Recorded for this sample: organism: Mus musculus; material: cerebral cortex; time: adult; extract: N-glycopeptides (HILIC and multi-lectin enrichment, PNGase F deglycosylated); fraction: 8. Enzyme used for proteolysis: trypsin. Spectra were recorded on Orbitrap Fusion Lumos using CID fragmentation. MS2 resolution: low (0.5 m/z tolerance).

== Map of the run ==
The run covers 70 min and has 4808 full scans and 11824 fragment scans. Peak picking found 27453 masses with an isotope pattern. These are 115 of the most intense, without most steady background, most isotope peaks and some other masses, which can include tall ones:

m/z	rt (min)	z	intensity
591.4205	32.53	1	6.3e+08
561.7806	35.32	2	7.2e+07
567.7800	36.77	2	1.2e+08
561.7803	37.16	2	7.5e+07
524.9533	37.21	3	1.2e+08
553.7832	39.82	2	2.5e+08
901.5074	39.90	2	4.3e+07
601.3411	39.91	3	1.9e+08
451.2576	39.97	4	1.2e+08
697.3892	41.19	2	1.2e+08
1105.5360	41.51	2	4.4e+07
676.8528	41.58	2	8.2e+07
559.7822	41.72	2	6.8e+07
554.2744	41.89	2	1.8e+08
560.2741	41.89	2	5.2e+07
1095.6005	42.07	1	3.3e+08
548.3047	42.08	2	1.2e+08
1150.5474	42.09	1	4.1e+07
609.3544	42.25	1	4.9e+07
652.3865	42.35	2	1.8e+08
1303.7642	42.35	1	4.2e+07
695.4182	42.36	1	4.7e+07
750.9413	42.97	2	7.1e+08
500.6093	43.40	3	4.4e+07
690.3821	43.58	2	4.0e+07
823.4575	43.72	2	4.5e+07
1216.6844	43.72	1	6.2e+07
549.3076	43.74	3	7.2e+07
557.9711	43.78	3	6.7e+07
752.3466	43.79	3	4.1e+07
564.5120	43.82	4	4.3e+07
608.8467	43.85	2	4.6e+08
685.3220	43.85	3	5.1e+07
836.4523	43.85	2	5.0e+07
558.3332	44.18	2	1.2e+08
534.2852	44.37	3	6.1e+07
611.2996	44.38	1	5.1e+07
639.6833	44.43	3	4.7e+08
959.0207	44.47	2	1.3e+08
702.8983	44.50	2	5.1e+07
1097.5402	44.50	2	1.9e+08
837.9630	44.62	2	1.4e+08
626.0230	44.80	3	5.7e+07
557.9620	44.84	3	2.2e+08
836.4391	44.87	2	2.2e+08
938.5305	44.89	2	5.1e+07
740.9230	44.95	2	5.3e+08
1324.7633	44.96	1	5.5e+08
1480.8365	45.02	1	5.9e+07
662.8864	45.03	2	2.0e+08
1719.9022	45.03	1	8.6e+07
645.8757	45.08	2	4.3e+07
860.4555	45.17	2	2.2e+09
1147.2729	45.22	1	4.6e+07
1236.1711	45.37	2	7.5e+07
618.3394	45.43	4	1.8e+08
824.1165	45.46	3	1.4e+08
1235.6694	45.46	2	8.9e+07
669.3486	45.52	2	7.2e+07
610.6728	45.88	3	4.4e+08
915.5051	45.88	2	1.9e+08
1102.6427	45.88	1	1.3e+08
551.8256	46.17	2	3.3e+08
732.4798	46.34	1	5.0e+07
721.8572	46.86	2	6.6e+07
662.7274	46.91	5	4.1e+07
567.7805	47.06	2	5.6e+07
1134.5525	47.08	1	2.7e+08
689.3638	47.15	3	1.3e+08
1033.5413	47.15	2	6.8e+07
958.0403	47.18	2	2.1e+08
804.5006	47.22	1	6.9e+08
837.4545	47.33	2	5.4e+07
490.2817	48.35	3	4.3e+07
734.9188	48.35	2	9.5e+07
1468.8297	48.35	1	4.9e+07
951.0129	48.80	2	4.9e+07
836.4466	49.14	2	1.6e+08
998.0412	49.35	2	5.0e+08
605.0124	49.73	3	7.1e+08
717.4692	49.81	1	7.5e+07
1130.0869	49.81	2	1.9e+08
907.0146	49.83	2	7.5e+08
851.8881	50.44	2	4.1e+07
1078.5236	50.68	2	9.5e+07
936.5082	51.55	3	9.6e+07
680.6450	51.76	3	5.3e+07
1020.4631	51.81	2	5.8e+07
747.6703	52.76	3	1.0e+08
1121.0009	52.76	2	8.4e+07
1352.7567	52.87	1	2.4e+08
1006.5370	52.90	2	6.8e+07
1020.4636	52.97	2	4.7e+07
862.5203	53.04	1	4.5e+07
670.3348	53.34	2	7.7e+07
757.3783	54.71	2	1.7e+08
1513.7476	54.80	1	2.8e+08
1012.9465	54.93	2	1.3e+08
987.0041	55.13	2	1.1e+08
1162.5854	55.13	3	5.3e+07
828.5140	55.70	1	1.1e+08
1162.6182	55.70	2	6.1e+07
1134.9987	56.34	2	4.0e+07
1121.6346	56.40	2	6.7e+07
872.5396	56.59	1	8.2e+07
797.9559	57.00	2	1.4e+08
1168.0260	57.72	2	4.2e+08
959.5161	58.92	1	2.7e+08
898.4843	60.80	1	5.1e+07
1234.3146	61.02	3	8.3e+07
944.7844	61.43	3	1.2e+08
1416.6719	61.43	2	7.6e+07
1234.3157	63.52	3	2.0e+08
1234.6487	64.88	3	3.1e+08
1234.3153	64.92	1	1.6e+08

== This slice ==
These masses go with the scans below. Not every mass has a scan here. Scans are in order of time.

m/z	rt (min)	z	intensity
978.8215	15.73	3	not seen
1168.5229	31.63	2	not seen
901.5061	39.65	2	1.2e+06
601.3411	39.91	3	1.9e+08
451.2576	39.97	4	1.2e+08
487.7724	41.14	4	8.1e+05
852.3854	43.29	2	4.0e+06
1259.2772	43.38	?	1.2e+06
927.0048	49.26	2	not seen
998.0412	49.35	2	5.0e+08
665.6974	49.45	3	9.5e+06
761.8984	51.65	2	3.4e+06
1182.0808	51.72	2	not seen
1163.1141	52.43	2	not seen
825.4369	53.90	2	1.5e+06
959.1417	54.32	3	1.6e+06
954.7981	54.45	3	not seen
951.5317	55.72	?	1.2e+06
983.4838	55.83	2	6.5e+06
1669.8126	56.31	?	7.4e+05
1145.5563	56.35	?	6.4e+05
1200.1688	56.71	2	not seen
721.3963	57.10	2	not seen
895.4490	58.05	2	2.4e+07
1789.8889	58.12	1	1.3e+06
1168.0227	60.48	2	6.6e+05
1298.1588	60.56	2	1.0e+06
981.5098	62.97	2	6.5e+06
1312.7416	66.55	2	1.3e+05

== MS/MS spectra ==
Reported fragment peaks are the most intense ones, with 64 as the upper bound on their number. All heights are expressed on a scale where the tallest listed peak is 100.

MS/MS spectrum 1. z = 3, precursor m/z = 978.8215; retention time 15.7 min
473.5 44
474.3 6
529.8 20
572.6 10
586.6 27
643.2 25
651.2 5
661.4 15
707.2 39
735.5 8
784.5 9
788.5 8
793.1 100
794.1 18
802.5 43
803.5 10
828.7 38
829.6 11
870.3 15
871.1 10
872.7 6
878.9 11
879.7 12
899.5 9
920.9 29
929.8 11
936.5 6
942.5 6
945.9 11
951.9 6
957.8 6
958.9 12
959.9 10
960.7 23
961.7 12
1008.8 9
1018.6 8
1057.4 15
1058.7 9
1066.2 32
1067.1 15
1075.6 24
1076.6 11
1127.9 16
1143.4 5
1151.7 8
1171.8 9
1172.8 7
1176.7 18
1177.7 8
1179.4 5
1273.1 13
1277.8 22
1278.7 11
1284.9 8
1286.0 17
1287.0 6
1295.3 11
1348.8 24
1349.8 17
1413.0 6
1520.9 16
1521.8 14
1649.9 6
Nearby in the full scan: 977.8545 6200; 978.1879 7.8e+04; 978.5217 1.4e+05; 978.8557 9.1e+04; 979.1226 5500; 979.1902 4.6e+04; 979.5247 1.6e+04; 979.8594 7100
Plausible peptides:
#1 [TMT6plex]-VHN[Deamidated]PTC[Carbamidomethyl]PFFGLRNPPAPC[Carbamidomethyl]PC[Carbamidomethyl]PLR [0.20]
#2 [TMT6plex]-VHNPTC[Carbamidomethyl]PFFGLRNPPAPC[Carbamidomethyl]PC[Carbamidomethyl]PLR via the M+1 peak [0.10]
#3 something else [0.70]
A deamidated peptide is hard to tell from a heavier isotope of the unmodified one.
Assigned peaks under the best match:
ion	m/z
y6	802.5
b12^2	828.7
b22^3	920.9
b4-NH3	661.4
y6+i	803.5
y7	899.5

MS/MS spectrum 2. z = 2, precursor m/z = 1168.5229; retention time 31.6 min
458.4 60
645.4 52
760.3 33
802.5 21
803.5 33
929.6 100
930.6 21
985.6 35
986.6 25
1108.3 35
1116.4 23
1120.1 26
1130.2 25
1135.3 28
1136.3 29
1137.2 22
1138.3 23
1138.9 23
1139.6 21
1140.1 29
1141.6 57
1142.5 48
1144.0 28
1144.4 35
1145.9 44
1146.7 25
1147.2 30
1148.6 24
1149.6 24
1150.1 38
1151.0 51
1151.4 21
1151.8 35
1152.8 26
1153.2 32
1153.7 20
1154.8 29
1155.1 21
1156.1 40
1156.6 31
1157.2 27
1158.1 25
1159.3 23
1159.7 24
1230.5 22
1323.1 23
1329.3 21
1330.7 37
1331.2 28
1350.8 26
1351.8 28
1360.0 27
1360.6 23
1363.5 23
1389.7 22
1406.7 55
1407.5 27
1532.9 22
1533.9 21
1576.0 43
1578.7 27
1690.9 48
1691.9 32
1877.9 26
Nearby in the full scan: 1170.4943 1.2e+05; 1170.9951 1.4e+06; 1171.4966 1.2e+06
Plausible peptides: none found

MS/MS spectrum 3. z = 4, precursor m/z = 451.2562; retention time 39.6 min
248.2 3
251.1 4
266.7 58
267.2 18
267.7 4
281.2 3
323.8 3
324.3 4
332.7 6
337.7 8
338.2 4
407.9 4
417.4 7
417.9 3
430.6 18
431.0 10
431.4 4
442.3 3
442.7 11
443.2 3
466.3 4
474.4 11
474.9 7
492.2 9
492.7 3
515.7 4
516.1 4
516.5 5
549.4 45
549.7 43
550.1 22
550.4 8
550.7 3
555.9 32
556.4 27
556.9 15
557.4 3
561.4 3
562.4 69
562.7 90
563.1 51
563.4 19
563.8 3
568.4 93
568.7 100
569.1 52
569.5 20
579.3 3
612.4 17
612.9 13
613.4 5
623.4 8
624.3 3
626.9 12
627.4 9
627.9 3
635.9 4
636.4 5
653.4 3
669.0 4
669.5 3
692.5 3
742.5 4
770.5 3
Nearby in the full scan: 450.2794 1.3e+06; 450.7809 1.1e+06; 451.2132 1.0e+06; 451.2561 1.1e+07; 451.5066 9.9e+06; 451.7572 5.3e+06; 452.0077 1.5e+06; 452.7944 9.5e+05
Plausible peptides:
#1 VGTAHIIYNSVDK[TMT6plex]R [0.99]
Assigned peaks:
ion	m/z
y13^3	568.7
y2^2	266.7
y12^3	549.4
y7^2	555.9
y8^2	612.4
b12-H2O^2	626.9
y6^2	474.4
y10^3	492.2
b7-H2O^2	337.7
y9^2	669.0
b5	466.3
b6	579.3
b7	692.5

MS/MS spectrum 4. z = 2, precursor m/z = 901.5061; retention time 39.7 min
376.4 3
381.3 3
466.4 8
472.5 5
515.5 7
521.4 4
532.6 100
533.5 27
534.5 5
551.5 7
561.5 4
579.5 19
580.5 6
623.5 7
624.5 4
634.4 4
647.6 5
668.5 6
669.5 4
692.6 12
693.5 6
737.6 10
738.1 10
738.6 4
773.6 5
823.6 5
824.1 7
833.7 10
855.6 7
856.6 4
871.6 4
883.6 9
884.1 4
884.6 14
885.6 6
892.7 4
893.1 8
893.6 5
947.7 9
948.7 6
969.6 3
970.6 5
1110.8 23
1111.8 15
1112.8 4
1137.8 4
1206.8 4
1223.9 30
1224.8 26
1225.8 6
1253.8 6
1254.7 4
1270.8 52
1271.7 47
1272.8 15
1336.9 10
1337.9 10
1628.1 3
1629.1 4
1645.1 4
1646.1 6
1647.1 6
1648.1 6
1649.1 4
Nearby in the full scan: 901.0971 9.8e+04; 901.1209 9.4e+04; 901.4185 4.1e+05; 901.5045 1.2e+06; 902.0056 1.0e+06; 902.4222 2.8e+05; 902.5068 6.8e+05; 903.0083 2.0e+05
The same neutral mass as scan 3, in a different charge state and at about the same time. Recurring here: scan 3's b5, b6 and b7.
Plausible peptides:
#1 VGTAHIIYNSVDK[TMT6plex]R [0.99]
Assigned peaks:
ion	m/z
y2	532.6
b12	1270.8
b12+i	1271.7
y8	1223.9
y2+i	533.5
y8+i	1224.8
y7	1110.8
b6	579.5
y7+i	1111.8
b7	692.6
y10^2	737.6
y9	1336.9
y9+i	1337.9
y5	833.7
y6	947.7
b5	466.4
b8	855.6
a6	551.5
y2-NH3	515.5
b6+i	580.5
b7+i	693.5
b12-NH3	1253.8
y12	1646.1
y12+i	1647.1
y6+i	948.7
y3	647.6
y12^2	823.6
b12-NH3+i	1254.7
parent-H2O^2	892.7
y8-NH3	1206.8
y12-NH3	1629.1
b11-H2O	1137.8
b6-H2O	561.5
b8+i	856.6
b9	969.6

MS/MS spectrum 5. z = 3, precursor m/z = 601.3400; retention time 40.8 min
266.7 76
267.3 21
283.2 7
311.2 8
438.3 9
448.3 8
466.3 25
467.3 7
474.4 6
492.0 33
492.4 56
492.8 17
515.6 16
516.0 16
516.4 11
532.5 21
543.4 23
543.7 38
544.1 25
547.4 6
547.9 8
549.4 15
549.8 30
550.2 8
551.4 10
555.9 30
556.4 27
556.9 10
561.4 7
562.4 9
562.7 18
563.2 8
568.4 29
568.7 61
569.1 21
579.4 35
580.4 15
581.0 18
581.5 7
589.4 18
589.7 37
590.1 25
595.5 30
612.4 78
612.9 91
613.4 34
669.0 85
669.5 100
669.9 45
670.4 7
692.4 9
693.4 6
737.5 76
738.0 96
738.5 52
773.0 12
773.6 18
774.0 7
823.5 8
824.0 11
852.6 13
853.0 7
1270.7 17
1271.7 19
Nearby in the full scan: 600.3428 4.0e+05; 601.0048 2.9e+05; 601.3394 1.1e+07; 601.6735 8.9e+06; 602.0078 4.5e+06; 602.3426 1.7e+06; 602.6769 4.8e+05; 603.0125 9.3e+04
The same neutral mass as scan 4, at another charge. The peaks in common include that scan's b5, b6, b7, b12, y2, y10^2 and y12^2.
Plausible peptides:
#1 VGTAHIIYNSVDK[TMT6plex]R [0.99]
Assigned peaks:
ion	m/z
y9^2	669.0
y8^2	612.4
y10^2	737.5
y2^2	266.7
y13^3	568.7
b6	579.4
y10^3	492.0
y7^2	555.9
parent-H2O^3	595.5
b5	466.3
b13^3 or y12-H2O^3	543.4
y2	532.5
b12	1270.7
y11^3	516.0
b6+i	580.4
y12^3	549.4
y11^2	773.0
a6	551.4
a5	438.3
b7	692.4
y12^2	823.5
b5-H2O	448.3
b4-H2O	311.2
b6-H2O	561.4
b5+i	467.3
y6^2	474.4

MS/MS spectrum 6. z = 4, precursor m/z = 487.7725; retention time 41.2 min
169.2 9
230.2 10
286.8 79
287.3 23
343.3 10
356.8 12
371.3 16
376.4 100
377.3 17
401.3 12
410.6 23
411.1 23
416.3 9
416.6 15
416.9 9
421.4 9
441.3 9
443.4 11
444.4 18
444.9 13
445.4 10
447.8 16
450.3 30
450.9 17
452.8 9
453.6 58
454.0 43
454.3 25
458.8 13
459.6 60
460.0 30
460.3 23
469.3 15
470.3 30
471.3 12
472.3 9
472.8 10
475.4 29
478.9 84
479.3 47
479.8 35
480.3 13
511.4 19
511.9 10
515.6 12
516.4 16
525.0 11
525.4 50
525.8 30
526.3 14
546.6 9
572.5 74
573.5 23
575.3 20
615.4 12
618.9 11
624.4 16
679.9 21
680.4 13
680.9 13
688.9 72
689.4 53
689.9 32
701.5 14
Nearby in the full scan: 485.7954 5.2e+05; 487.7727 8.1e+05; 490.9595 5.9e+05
Plausible peptides:
#1 [TMT6plex]-MVN[Deamidated]HSLHPTEPVK[TMT6plex] [0.95]
Assigned peaks:
ion	m/z
y1	376.4
y3^2	286.8
y3	572.5
b10^2	688.9
b7^2	525.4
y6^2	450.3
b10^3	460.0
y2	475.4
y3+i	573.5
b2	460.3
b3	575.3
y1+i	377.3
b9^2	624.4
y4	701.5
b4^2	356.8
y9^2	618.9

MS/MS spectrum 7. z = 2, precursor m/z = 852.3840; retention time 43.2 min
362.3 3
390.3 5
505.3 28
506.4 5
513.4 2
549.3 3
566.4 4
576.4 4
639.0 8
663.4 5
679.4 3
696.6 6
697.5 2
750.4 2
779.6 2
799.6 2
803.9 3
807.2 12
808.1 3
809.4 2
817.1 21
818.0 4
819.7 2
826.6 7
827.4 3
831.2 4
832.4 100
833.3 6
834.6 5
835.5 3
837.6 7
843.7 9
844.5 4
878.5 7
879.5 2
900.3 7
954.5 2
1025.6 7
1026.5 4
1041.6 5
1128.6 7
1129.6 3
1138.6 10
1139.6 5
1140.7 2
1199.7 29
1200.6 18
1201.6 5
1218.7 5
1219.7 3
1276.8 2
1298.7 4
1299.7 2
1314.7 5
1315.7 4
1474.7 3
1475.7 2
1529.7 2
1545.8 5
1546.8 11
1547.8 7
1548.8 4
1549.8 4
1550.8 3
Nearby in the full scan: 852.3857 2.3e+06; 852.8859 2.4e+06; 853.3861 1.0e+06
Plausible peptides:
#1 [TMT6plex]-C[Carbamidomethyl]N[Deamidated]ASSQFLC[Carbamidomethyl]SSGR [0.99]
Assigned peaks:
ion	m/z
y11	1199.7
b2	505.3
y11+i	1200.6
b8	1138.6
parent-H2O^2	843.7
b7	1025.6
y7	826.6
y10	1128.6
b6	878.5
b8+i	1139.6
y12	1314.7
b2+i	506.4
b4	663.4
b1	390.3
y9	1041.6
b3	576.4
b7+i	1026.5
y5	566.4
y12+i	1315.7
b9	1298.7
y10+i	1129.6
y7+i	827.4
y5-NH3	549.3
y6	679.4
a1	362.3
y8	954.5
b5	750.4
b6+i	879.5
b9+i	1299.7
b12	1529.7

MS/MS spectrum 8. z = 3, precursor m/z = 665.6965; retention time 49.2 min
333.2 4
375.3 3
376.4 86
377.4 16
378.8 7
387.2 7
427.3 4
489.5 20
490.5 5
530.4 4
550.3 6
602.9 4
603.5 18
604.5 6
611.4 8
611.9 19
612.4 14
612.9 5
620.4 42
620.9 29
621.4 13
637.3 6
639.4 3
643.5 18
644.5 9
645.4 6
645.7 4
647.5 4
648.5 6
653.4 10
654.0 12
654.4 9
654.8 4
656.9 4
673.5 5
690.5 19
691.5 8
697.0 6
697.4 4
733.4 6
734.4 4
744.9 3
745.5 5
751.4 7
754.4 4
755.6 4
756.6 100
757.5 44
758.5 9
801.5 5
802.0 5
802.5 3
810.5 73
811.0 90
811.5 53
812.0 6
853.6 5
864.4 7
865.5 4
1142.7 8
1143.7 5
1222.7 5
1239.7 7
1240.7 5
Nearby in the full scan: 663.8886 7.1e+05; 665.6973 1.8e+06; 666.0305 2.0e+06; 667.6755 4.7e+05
Plausible peptides:
#1 [TMT6plex]-DGQLLPSSN[Deamidated]YSNIK[TMT6plex] [0.95]
Assigned peaks:
ion	m/z
b5	756.6
y1	376.4
b13^2	810.5
b5+i	757.5
y9^2	620.4
y2	489.5
y4	690.5
b4	643.5
y3	603.5
y1+i	377.4
b10^2	653.4
b4+i	644.5
y9-H2O^2	611.4
y8 or b9	1142.7
y4+i	691.5
y9	1239.7
y3+i	604.5
b11^2	697.0
y4-NH3	673.5
b13-H2O^2	801.5
y2+i	490.5
y9-NH3	1222.7
y9+i	1240.7
b3	530.4
b12-H2O^2	744.9

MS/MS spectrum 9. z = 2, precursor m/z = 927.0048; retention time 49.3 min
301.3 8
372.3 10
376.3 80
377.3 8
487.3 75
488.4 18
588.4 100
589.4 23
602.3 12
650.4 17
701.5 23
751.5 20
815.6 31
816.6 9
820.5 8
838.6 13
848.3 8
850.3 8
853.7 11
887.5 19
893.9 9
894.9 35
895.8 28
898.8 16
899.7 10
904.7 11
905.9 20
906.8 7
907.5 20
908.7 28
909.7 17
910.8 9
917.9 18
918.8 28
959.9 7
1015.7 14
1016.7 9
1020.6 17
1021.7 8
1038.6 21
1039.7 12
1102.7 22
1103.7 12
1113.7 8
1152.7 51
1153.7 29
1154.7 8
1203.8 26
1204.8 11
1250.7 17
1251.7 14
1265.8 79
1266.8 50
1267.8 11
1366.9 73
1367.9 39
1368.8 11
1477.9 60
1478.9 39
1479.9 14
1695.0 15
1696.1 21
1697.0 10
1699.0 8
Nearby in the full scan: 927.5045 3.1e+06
Plausible peptides:
#1 [TMT6plex]-AAN[Deamidated]YTSSLNLPDK[TMT6plex] [0.99]
Assigned peaks:
ion	m/z
y3	588.4
y1	376.3
b10	1265.8
b3	487.3
y10	1366.9
b12	1477.9
b9	1152.7
b10+i	1266.8
b12+i	1478.9
y10+i	1367.9
y5	815.6
b9+i	1153.7
y9	1203.8
y3+i	589.4
y4	701.5
y8	1102.7
b8	1038.6
b7-H2O	907.5
b5	751.5
b3+i	488.4
b8-H2O	1020.6
b4	650.4
y7	1015.7
b6	838.6
y8+i	1103.7
b8+i	1039.7
y9+i	1204.8
b2	372.3
y5+i	816.6
y7+i	1016.7
y1+i	377.3
b6-H2O	820.5
b1	301.3

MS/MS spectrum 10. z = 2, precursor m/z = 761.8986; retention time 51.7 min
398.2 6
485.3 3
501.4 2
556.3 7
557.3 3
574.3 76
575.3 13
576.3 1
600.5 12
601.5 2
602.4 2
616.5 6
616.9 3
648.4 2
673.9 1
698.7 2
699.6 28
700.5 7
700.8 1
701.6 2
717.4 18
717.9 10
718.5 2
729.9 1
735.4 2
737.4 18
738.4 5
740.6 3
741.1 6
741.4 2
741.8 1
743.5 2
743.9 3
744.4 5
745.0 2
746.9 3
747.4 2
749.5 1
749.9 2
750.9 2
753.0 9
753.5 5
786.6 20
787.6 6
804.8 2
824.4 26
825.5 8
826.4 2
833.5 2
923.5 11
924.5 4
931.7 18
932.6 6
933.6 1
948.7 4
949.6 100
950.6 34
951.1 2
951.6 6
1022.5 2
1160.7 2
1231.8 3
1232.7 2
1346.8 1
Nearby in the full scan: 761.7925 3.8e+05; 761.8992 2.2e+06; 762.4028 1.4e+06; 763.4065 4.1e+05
Plausible peptides:
#1 [TMT6plex]-LSAVVSYPNADSA [0.99]
Assigned peaks:
ion	m/z
b7	949.6
y6	574.3
b7+i	950.6
b5	699.6
y8	824.4
b6	786.6
y7	737.4
b7-H2O	931.7
y6+i	575.3
b4	600.5
y9	923.5
parent-H2O^2	753.0
y8+i	825.5
y6-H2O	556.3
b5+i	700.5
b7-H2O+i	932.6
b6+i	787.6
y7+i	738.4
y9+i	924.5
b10	1231.8
b4+i	601.5
b10+i	1232.7
b11	1346.8

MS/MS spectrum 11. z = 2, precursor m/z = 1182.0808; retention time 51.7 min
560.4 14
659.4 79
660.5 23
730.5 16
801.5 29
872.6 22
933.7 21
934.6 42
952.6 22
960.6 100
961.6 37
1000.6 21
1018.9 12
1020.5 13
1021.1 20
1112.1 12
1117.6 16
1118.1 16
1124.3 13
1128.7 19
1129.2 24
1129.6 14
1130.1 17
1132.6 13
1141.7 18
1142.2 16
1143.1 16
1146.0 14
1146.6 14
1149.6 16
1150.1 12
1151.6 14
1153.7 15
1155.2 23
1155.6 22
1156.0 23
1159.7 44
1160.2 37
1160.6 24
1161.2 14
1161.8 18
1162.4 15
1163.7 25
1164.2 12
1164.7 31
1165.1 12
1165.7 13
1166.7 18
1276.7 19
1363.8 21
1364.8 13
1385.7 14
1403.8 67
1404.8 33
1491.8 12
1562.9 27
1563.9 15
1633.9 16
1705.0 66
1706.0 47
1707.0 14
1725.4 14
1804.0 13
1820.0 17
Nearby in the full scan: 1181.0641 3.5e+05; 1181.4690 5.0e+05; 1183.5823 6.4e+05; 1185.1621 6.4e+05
Plausible peptides:
#1 [TMT6plex]-TNVDAAAQC[Carbamidomethyl]QN[Deamidated]WTITLGNR [0.98]
Assigned peaks:
ion	m/z
y8	960.6
b4	659.4
b11	1403.8
y15	1705.0
y15+i	1706.0
y8+i	961.6
b11+i	1404.8
b6	801.5
y13	1562.9
b4+i	660.5
b7	872.6
b8	1000.6
y11	1363.8
y16	1820.0
y14	1633.9
b5	730.5
y13+i	1563.9
b11-H2O	1385.7
y5	560.4
b14	1804.0
a9	1132.6
y11+i	1364.8
y12	1491.8

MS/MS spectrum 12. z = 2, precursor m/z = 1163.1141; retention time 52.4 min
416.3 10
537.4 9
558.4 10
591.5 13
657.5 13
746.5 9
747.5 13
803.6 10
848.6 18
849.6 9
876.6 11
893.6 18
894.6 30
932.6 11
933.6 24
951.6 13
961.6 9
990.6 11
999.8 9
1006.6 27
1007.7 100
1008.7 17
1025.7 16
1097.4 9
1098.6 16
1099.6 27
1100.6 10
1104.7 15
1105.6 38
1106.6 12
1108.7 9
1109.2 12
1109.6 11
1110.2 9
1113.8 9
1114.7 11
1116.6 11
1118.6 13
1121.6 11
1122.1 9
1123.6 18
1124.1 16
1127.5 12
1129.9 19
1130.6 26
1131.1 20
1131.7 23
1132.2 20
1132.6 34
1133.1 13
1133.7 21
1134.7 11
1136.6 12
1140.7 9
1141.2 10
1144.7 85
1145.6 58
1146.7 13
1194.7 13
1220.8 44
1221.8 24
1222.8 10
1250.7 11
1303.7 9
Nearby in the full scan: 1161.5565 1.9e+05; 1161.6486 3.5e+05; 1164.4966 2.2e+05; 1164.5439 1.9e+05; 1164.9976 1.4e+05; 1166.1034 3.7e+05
Plausible peptides:
#1 [TMT6plex]-AN[Deamidated]IQFGEN[Deamidated]GTTISAVTNK[TMT6plex] [0.40]
#2 something else [0.60]
Assigned peaks:
ion	m/z
b9-H2O	1144.7
b9-H2O+i	1145.6
y10	1220.8
b8	1105.6
y10+i	1221.8
y6	848.6
y3	591.5
b4	657.5
b8+i	1106.6
b7	990.6
b2	416.3
y6+i	849.6
y7	961.6

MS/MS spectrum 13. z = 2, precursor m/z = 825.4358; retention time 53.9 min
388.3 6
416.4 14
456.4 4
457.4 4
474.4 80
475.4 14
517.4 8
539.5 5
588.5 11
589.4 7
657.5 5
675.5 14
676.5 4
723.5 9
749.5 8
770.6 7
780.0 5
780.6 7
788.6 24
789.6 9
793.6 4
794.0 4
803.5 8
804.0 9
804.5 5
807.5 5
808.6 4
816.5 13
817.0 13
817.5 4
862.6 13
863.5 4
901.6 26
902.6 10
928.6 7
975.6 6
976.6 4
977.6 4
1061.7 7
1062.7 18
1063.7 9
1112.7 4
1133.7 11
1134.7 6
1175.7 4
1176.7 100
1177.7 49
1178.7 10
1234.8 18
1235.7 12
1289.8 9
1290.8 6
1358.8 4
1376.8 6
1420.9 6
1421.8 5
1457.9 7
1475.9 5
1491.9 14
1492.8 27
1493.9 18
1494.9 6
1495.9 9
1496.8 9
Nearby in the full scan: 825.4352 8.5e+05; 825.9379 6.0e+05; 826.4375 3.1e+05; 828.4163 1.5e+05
Plausible peptides:
#1 [TMT6plex]-GETASLLC[Carbamidomethyl]N[Deamidated]ISVR [0.99]
Assigned peaks:
ion	m/z
b9	1176.7
y4	474.4
b9+i	1177.7
b7	901.6
b6	788.6
y11	1234.8
y9	1062.7
b5	675.5
b2	416.4
y4+i	475.4
parent-H2O^2	816.5
y7	862.6
y11+i	1235.7
b4	588.5
y10	1133.7
b7+i	902.6
b10	1289.8
b6+i	789.6
y9+i	1063.7
b3	517.4
y6	749.5
y5	589.4
b6-H2O	770.6
b12-H2O	1457.9
b8	1061.7
y8	975.6
b11	1376.8
b10+i	1290.8
a2	388.3
y10+i	1134.7
b12	1475.9
b5-H2O	657.5
y7+i	863.5
b5+i	676.5
y8+i	976.6
y4-H2O	456.4
b11-H2O	1358.8

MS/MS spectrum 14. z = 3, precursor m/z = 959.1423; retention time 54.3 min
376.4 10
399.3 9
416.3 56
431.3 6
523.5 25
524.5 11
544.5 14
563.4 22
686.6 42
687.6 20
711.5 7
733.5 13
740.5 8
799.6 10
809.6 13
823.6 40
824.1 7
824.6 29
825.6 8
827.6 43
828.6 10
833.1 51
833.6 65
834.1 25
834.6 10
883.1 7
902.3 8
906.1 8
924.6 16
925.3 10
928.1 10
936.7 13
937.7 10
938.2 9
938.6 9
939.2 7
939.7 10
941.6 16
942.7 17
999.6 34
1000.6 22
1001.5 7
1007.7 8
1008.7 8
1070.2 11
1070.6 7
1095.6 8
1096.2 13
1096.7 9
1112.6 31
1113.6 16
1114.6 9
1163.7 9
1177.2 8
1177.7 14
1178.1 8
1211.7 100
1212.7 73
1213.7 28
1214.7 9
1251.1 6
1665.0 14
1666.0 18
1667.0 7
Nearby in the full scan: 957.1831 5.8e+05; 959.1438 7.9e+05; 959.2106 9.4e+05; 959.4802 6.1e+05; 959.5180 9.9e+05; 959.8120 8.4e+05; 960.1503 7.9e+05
Plausible peptides:
#1 [TMT6plex]-MYSEGSDIVPQSN[Deamidated]ETALHYFK[TMT6plex] [0.65]
#2 [TMT6plex]-MYSEGSDIVPQ[Deamidated]SNETALHYFK[TMT6plex] [0.20]
#3 something else [0.15]
Localization is not certain.
Assigned peaks under the best match:
ion	m/z
b9	1211.7
b9+i	1212.7
y12^2	833.1
y3	686.6
y4	823.6
b7	999.6
b8	1112.6
y2	523.5
b7+i	1000.6
y3+i	687.6
y12+i	1666.0
b8+i	1113.6
y12	1665.0
y5	936.7
y1	376.4
b5^2	399.3
b18^2	1095.6
b4	740.5
y6	1007.7
y10-H2O^2	711.5
y12-H2O^2	824.1

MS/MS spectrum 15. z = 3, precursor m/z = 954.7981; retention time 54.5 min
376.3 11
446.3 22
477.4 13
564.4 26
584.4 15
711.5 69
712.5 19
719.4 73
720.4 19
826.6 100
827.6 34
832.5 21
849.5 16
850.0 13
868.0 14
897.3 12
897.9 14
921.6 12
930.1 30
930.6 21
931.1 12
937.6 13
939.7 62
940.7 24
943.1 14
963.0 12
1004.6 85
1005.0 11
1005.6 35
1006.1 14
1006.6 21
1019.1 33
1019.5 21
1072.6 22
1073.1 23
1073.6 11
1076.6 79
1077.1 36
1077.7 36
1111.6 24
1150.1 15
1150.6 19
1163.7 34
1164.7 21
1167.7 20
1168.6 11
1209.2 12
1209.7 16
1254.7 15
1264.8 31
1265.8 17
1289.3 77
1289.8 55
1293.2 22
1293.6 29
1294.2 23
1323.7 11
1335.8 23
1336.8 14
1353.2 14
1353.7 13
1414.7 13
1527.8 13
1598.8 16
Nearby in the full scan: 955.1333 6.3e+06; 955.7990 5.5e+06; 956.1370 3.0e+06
Plausible peptides:
#1 [TMT6plex]-TN[Deamidated]ASDLGN[Deamidated]YSC[Carbamidomethyl]LATSHLDFSTK[TMT6plex] [0.95]
Assigned peaks:
ion	m/z
y5	826.6
b8	1004.6
y7 or b18^2	1076.6
b5	719.4
y4	711.5
y6	939.7
y8	1163.7
y5+i	827.6
b17^2	1019.1
y9	1264.8
y14^2	930.1
y3	564.4
y6+i	940.7
y10	1335.8
y17^2	1072.6
b2	446.3
y8+i	1164.7
b6	832.5
b9	1167.7
y4+i	712.5
b5+i	720.4
y9+i	1265.8
b13	1598.8
b10	1254.7
b19^2	1150.1
y10+i	1336.8
y2	477.4
b12	1527.8
b11	1414.7
y20^2	1209.2
b9+i	1168.6
y1	376.3

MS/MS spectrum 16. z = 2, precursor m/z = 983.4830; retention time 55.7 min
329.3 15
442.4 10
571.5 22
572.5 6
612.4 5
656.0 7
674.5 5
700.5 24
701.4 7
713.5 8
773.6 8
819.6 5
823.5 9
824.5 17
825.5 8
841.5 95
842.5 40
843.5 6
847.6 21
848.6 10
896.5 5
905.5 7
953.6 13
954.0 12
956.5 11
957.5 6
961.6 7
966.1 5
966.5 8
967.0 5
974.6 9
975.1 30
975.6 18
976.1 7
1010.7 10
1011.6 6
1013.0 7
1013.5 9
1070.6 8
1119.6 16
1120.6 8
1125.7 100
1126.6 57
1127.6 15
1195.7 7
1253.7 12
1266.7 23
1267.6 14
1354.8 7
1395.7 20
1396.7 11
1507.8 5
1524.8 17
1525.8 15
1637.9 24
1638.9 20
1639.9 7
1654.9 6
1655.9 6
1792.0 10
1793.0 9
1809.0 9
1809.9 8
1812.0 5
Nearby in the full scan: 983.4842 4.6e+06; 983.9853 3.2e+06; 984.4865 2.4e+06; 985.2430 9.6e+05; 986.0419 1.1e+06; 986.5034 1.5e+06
Plausible peptides:
#1 [TMT6plex]-VIEEFYN[Deamidated]QTWNHR [0.99]
Assigned peaks:
ion	m/z
b7	1125.7
y6	841.5
b7+i	1126.6
y6+i	842.5
b4	700.5
y12	1637.9
y9	1266.7
b3	571.5
b5	847.6
y12+i	1638.9
y10	1395.7
y6-NH3	824.5
y11	1524.8
y8	1119.6
y11+i	1525.8
b1	329.3
y9+i	1267.6
b8	1253.7
y10+i	1396.7
y7	956.5
b6	1010.7
b2	442.4
b12	1792.0
b5+i	848.6
parent-H2O^2	974.6
b12+i	1793.0
y6-H2O	823.5
y5	713.5
y8+i	1120.6
y6-NH3+i	825.5
b9	1354.8
b4+i	701.4
b11	1654.9
y7+i	957.5
b6+i	1011.6
b11+i	1655.9
b3+i	572.5
b12^2	896.5
y4	612.4
y11-NH3	1507.8

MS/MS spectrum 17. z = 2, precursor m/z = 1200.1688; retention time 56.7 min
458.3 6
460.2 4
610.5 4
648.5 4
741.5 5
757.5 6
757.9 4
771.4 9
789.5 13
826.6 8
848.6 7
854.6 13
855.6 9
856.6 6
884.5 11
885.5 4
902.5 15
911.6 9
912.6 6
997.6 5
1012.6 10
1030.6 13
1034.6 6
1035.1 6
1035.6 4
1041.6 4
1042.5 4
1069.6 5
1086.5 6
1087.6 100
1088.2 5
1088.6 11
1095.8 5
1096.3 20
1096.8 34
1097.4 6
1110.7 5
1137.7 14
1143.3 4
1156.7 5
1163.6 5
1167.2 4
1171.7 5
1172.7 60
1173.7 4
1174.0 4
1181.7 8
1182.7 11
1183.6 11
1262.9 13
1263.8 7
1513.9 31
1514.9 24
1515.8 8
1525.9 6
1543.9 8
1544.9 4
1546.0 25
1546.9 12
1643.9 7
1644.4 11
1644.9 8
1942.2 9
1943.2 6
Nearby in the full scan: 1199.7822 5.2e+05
Plausible peptides:
#1 [TMT6plex]-EVPEGLPAN[Deamidated]VTTLSLSANK[TMT6plex] [0.80]
#2 [TMT6plex]-K[TMT6plex]PAVGIAMSNENHESK[TMT6plex] [0.05]
#3 something else [0.15]
Different peptides fit this precursor.
Assigned peaks under the best match:
ion	m/z
y13	1546.0
b9	1137.7
y10	1262.9
b6	854.6
y13+i	1546.9
y17	1942.2
a6	826.6
y10+i	1263.8
y6	848.6
b2	458.3
y17+i	1943.2
b5	741.5
y9	1163.6
y4	648.5

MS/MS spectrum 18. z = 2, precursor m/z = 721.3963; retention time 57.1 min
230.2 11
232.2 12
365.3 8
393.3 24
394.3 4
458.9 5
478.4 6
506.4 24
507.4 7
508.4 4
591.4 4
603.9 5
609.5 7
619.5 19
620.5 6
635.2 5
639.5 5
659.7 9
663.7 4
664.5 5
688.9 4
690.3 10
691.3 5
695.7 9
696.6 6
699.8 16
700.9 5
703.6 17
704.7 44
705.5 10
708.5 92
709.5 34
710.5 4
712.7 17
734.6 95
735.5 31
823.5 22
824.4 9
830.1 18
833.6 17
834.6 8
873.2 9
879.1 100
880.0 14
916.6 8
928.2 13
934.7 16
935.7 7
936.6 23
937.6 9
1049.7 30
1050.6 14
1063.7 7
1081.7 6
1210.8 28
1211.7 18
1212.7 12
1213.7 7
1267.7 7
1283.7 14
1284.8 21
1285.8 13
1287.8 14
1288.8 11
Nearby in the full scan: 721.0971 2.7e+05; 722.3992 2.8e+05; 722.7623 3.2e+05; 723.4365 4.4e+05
Plausible peptides:
#1 [TMT6plex]-YLIN[Deamidated]VTFEGR [0.99]
Assigned peaks:
ion	m/z
b4	734.6
y6	708.5
y6+i	709.5
b4+i	735.5
y9	1049.7
b8	1210.8
b2	506.4
b1	393.3
y8	936.6
y7	823.5
b3	619.5
b8+i	1211.7
parent-H2O^2	712.7
b5	833.6
b6	934.7
y9+i	1050.6
y2	232.2
y7+i	824.4
y8+i	937.6
a1	365.3
b6-H2O	916.6
b5+i	834.6
b6+i	935.7
b7-H2O	1063.7
b2+i	507.4
y5	609.5
b9	1267.7
a2	478.4
b3+i	620.5
b7	1081.7
b1+i	394.3

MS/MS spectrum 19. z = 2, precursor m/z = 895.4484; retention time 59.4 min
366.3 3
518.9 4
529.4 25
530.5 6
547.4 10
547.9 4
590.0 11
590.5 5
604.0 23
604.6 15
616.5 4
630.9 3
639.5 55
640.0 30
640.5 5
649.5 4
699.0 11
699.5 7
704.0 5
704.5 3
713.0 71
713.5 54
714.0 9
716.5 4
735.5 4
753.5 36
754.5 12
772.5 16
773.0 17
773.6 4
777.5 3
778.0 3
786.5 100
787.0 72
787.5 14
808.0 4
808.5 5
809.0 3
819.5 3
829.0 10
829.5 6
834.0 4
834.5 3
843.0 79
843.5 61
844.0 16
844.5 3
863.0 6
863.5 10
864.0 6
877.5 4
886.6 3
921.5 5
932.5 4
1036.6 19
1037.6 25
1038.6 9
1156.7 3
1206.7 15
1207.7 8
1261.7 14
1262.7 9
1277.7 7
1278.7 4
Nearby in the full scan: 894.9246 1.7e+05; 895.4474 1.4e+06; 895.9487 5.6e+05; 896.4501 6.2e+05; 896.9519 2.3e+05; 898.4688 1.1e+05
Plausible peptides:
#1 [TMT6plex]-SPDSHPADGIAFFIS [0.99]
Assigned peaks:
ion	m/z
b13^2	786.5
b14^2	843.0
b12^2	713.0
b11^2	639.5
b5	753.5
b3	529.4
y10	1037.6
b10^2	604.0
b8	1036.6
b10	1206.7
y12	1261.7
y7	754.5
b9^2	547.4
y10+i	1038.6
y12+i	1262.7
b10+i	1207.7
b11	1277.7
b3+i	530.5
b7	921.5
b11+i	1278.7
b4	616.5
b5-H2O	735.5
y11-H2O	1156.7
parent-H2O^2	886.6
y3	366.3

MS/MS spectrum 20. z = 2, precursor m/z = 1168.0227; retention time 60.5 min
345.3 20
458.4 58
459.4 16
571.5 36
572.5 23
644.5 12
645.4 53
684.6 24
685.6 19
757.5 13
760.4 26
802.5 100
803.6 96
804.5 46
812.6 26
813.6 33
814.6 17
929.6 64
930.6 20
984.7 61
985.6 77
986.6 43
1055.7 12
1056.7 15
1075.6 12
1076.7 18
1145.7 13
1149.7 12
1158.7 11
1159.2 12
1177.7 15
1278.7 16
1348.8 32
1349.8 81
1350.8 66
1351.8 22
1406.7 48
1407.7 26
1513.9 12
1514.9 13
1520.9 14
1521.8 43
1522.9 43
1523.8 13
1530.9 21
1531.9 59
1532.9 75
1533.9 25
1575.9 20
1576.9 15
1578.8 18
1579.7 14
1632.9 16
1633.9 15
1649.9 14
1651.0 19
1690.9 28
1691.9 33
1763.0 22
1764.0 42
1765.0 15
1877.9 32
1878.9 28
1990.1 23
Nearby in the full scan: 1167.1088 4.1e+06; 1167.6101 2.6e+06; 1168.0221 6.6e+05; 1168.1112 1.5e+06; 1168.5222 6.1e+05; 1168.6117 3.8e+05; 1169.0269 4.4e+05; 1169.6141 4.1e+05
Plausible peptides:
#1 [TMT6plex]-LDWLGN[Deamidated]C[Carbamidomethyl]SGLNDDSYGYR [0.90]
Assigned peaks:
ion	m/z
b6	929.6
b2	458.4
y5	645.4
y12	1406.7
y13	1521.8
y13+i	1522.9
y15	1691.9
y16	1877.9
y16+i	1878.9
b13	1690.9
y6	760.4
y12+i	1407.7
b6+i	930.6
b12	1575.9
y14	1578.8
b2+i	459.4
b12+i	1576.9
y14+i	1579.7
b4	757.5
parent-H2O^2	1159.2
b3	644.5
b8-H2O	1158.7

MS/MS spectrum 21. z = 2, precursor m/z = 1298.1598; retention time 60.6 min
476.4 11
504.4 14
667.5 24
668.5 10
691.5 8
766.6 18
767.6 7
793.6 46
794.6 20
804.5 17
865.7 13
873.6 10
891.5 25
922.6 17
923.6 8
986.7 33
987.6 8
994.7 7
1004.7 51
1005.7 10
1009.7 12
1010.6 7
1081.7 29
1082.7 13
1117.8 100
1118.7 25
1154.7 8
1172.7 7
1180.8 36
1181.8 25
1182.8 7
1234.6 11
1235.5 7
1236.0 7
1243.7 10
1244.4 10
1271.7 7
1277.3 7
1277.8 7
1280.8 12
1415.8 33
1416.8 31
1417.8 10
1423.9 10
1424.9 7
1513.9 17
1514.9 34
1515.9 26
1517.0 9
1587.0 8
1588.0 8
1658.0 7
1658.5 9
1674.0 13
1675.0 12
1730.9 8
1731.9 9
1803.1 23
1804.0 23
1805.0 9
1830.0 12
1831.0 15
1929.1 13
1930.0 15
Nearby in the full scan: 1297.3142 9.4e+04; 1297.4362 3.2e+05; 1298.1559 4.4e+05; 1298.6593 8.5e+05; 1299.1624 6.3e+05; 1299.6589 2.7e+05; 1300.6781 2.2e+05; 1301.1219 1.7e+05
Plausible peptides:
#1 [TMT6plex]-SLTFN[Deamidated]ESYQDVSEVVYGAK[TMT6plex] [0.95]
Assigned peaks:
ion	m/z
b5	793.6
y9	1180.8
b11	1514.9
b10	1415.8
b10+i	1416.8
y8	1081.7
b11+i	1515.9
y9+i	1181.8
y4	667.5
y14	1803.1
y14+i	1804.0
b5+i	794.6
y5	766.6
b6	922.6
b14+i	1831.0
b15+i	1930.0
y3	504.4
y6	865.7
b15	1929.1
y8+i	1082.7
y13	1674.0
y13+i	1675.0
b7	1009.7
b14	1830.0
y4+i	668.5
y11	1423.9
b13+i	1731.9
b13	1730.9
b8-H2O	1154.7
y12+i	1588.0
b6+i	923.6
y12	1587.0
y10-H2O	1277.8
b8	1172.7
b7+i	1010.6
y11+i	1424.9
y5+i	767.6
y7	994.7

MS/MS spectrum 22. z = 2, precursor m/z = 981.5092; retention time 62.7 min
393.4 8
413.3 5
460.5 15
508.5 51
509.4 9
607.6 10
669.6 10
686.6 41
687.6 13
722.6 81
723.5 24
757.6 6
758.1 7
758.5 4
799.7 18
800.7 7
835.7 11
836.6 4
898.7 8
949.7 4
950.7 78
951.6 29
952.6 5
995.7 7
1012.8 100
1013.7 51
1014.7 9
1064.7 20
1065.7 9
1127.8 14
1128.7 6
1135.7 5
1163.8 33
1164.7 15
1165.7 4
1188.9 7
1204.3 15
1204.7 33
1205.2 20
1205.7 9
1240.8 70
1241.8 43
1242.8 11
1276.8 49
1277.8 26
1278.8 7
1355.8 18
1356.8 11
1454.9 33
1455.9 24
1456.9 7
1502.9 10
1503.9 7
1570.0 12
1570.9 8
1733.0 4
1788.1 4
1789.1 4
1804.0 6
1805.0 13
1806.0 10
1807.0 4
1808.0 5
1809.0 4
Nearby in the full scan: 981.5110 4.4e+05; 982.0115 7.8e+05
Plausible peptides:
#1 [TMT6plex]-YDVDLDNVLPEWVR [0.99]
Assigned peaks:
ion	m/z
y8	1012.8
b4	722.6
b6	950.7
y10	1240.8
y8+i	1013.7
b2	508.5
b9	1276.8
y10+i	1241.8
y5	686.6
y12	1454.9
b8	1163.8
b6+i	951.6
b9+i	1277.8
b4+i	723.5
y12+i	1455.9
b7	1064.7
y6	799.7
y11	1355.8
b8+i	1164.7
y3	460.5
y9	1127.8
y5+i	687.6
y13	1570.0
y11+i	1356.8
b5	835.7
b3	607.6
b11	1502.9
y5-NH3 or y11-H2O^2	669.6
b2+i	509.4
b7+i	1065.7
y13+i	1570.9
b1	393.4
y7	898.7
y8-NH3	995.7
y6+i	800.7
b11+i	1503.9
y9+i	1128.7
a8	1135.7
b13+i	1789.1
b13	1788.1
b5+i	836.6

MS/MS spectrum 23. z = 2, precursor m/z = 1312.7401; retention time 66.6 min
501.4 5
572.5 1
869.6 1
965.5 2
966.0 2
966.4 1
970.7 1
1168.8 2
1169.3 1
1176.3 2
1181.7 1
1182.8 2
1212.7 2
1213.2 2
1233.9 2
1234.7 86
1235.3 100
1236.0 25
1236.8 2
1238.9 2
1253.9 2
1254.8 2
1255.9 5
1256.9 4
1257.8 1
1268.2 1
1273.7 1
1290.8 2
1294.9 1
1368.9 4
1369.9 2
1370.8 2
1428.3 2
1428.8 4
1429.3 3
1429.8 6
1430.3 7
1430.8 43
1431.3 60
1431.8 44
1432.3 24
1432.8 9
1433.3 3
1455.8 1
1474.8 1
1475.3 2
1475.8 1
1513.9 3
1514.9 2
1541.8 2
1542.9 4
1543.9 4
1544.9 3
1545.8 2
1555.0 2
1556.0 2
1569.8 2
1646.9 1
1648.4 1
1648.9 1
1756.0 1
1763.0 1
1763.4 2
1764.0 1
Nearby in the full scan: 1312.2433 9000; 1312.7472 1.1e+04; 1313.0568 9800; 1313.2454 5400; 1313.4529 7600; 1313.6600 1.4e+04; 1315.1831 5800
Plausible peptides:
#1 [TMT6plex]-GVDGPTLTVLAN[Deamidated]QTLLVEGQVIR via the M+1 peak [0.60]
#2 something else [0.40]
Assigned peaks:
ion	m/z
b11-H2O	1236.0
b3	501.4
y11	1255.9
b12	1368.9
y11+i	1256.9
b12+i	1369.9
y14	1555.0
b11-H2O+i	1236.8
y14+i	1556.0

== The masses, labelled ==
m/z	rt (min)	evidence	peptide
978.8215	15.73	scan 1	[TMT6plex]-VHN[Deamidated]PTC[Carbamidomethyl]PFFGLRNPPAPC[Carbamidomethyl]PC[Carbamidomethyl]PLR (only a guess)
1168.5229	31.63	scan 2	unlabelled
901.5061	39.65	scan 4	VGTAHIIYNSVDK[TMT6plex]R
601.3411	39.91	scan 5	VGTAHIIYNSVDK[TMT6plex]R
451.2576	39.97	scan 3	VGTAHIIYNSVDK[TMT6plex]R
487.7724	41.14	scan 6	[TMT6plex]-MVN[Deamidated]HSLHPTEPVK[TMT6plex]
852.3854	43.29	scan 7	[TMT6plex]-C[Carbamidomethyl]N[Deamidated]ASSQFLC[Carbamidomethyl]SSGR
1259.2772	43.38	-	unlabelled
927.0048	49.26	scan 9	[TMT6plex]-AAN[Deamidated]YTSSLNLPDK[TMT6plex]
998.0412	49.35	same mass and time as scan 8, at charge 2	[TMT6plex]-DGQLLPSSN[Deamidated]YSNIK[TMT6plex]
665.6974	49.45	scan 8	[TMT6plex]-DGQLLPSSN[Deamidated]YSNIK[TMT6plex]
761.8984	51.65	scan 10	[TMT6plex]-LSAVVSYPNADSA
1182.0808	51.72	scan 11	[TMT6plex]-TNVDAAAQC[Carbamidomethyl]QN[Deamidated]WTITLGNR
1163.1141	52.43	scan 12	[TMT6plex]-AN[Deamidated]IQFGEN[Deamidated]GTTISAVTNK[TMT6plex] (only a guess)
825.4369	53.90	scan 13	[TMT6plex]-GETASLLC[Carbamidomethyl]N[Deamidated]ISVR
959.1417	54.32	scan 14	[TMT6plex]-MYSEGSDIVPQSN[Deamidated]ETALHYFK[TMT6plex] (site uncertain)
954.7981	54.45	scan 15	[TMT6plex]-TN[Deamidated]ASDLGN[Deamidated]YSC[Carbamidomethyl]LATSHLDFSTK[TMT6plex]
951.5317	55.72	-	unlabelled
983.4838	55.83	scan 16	[TMT6plex]-VIEEFYN[Deamidated]QTWNHR
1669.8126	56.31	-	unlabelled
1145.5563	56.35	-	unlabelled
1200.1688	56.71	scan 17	[TMT6plex]-EVPEGLPAN[Deamidated]VTTLSLSANK[TMT6plex] (uncertain)
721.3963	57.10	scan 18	[TMT6plex]-YLIN[Deamidated]VTFEGR
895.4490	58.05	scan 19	[TMT6plex]-SPDSHPADGIAFFIS
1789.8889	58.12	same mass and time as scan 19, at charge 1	[TMT6plex]-SPDSHPADGIAFFIS
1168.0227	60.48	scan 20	[TMT6plex]-LDWLGN[Deamidated]C[Carbamidomethyl]SGLNDDSYGYR
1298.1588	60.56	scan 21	[TMT6plex]-SLTFN[Deamidated]ESYQDVSEVVYGAK[TMT6plex]
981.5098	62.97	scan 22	[TMT6plex]-YDVDLDNVLPEWVR
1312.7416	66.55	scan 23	[TMT6plex]-GVDGPTLTVLAN[Deamidated]QTLLVEGQVIR via the M+1 peak (uncertain)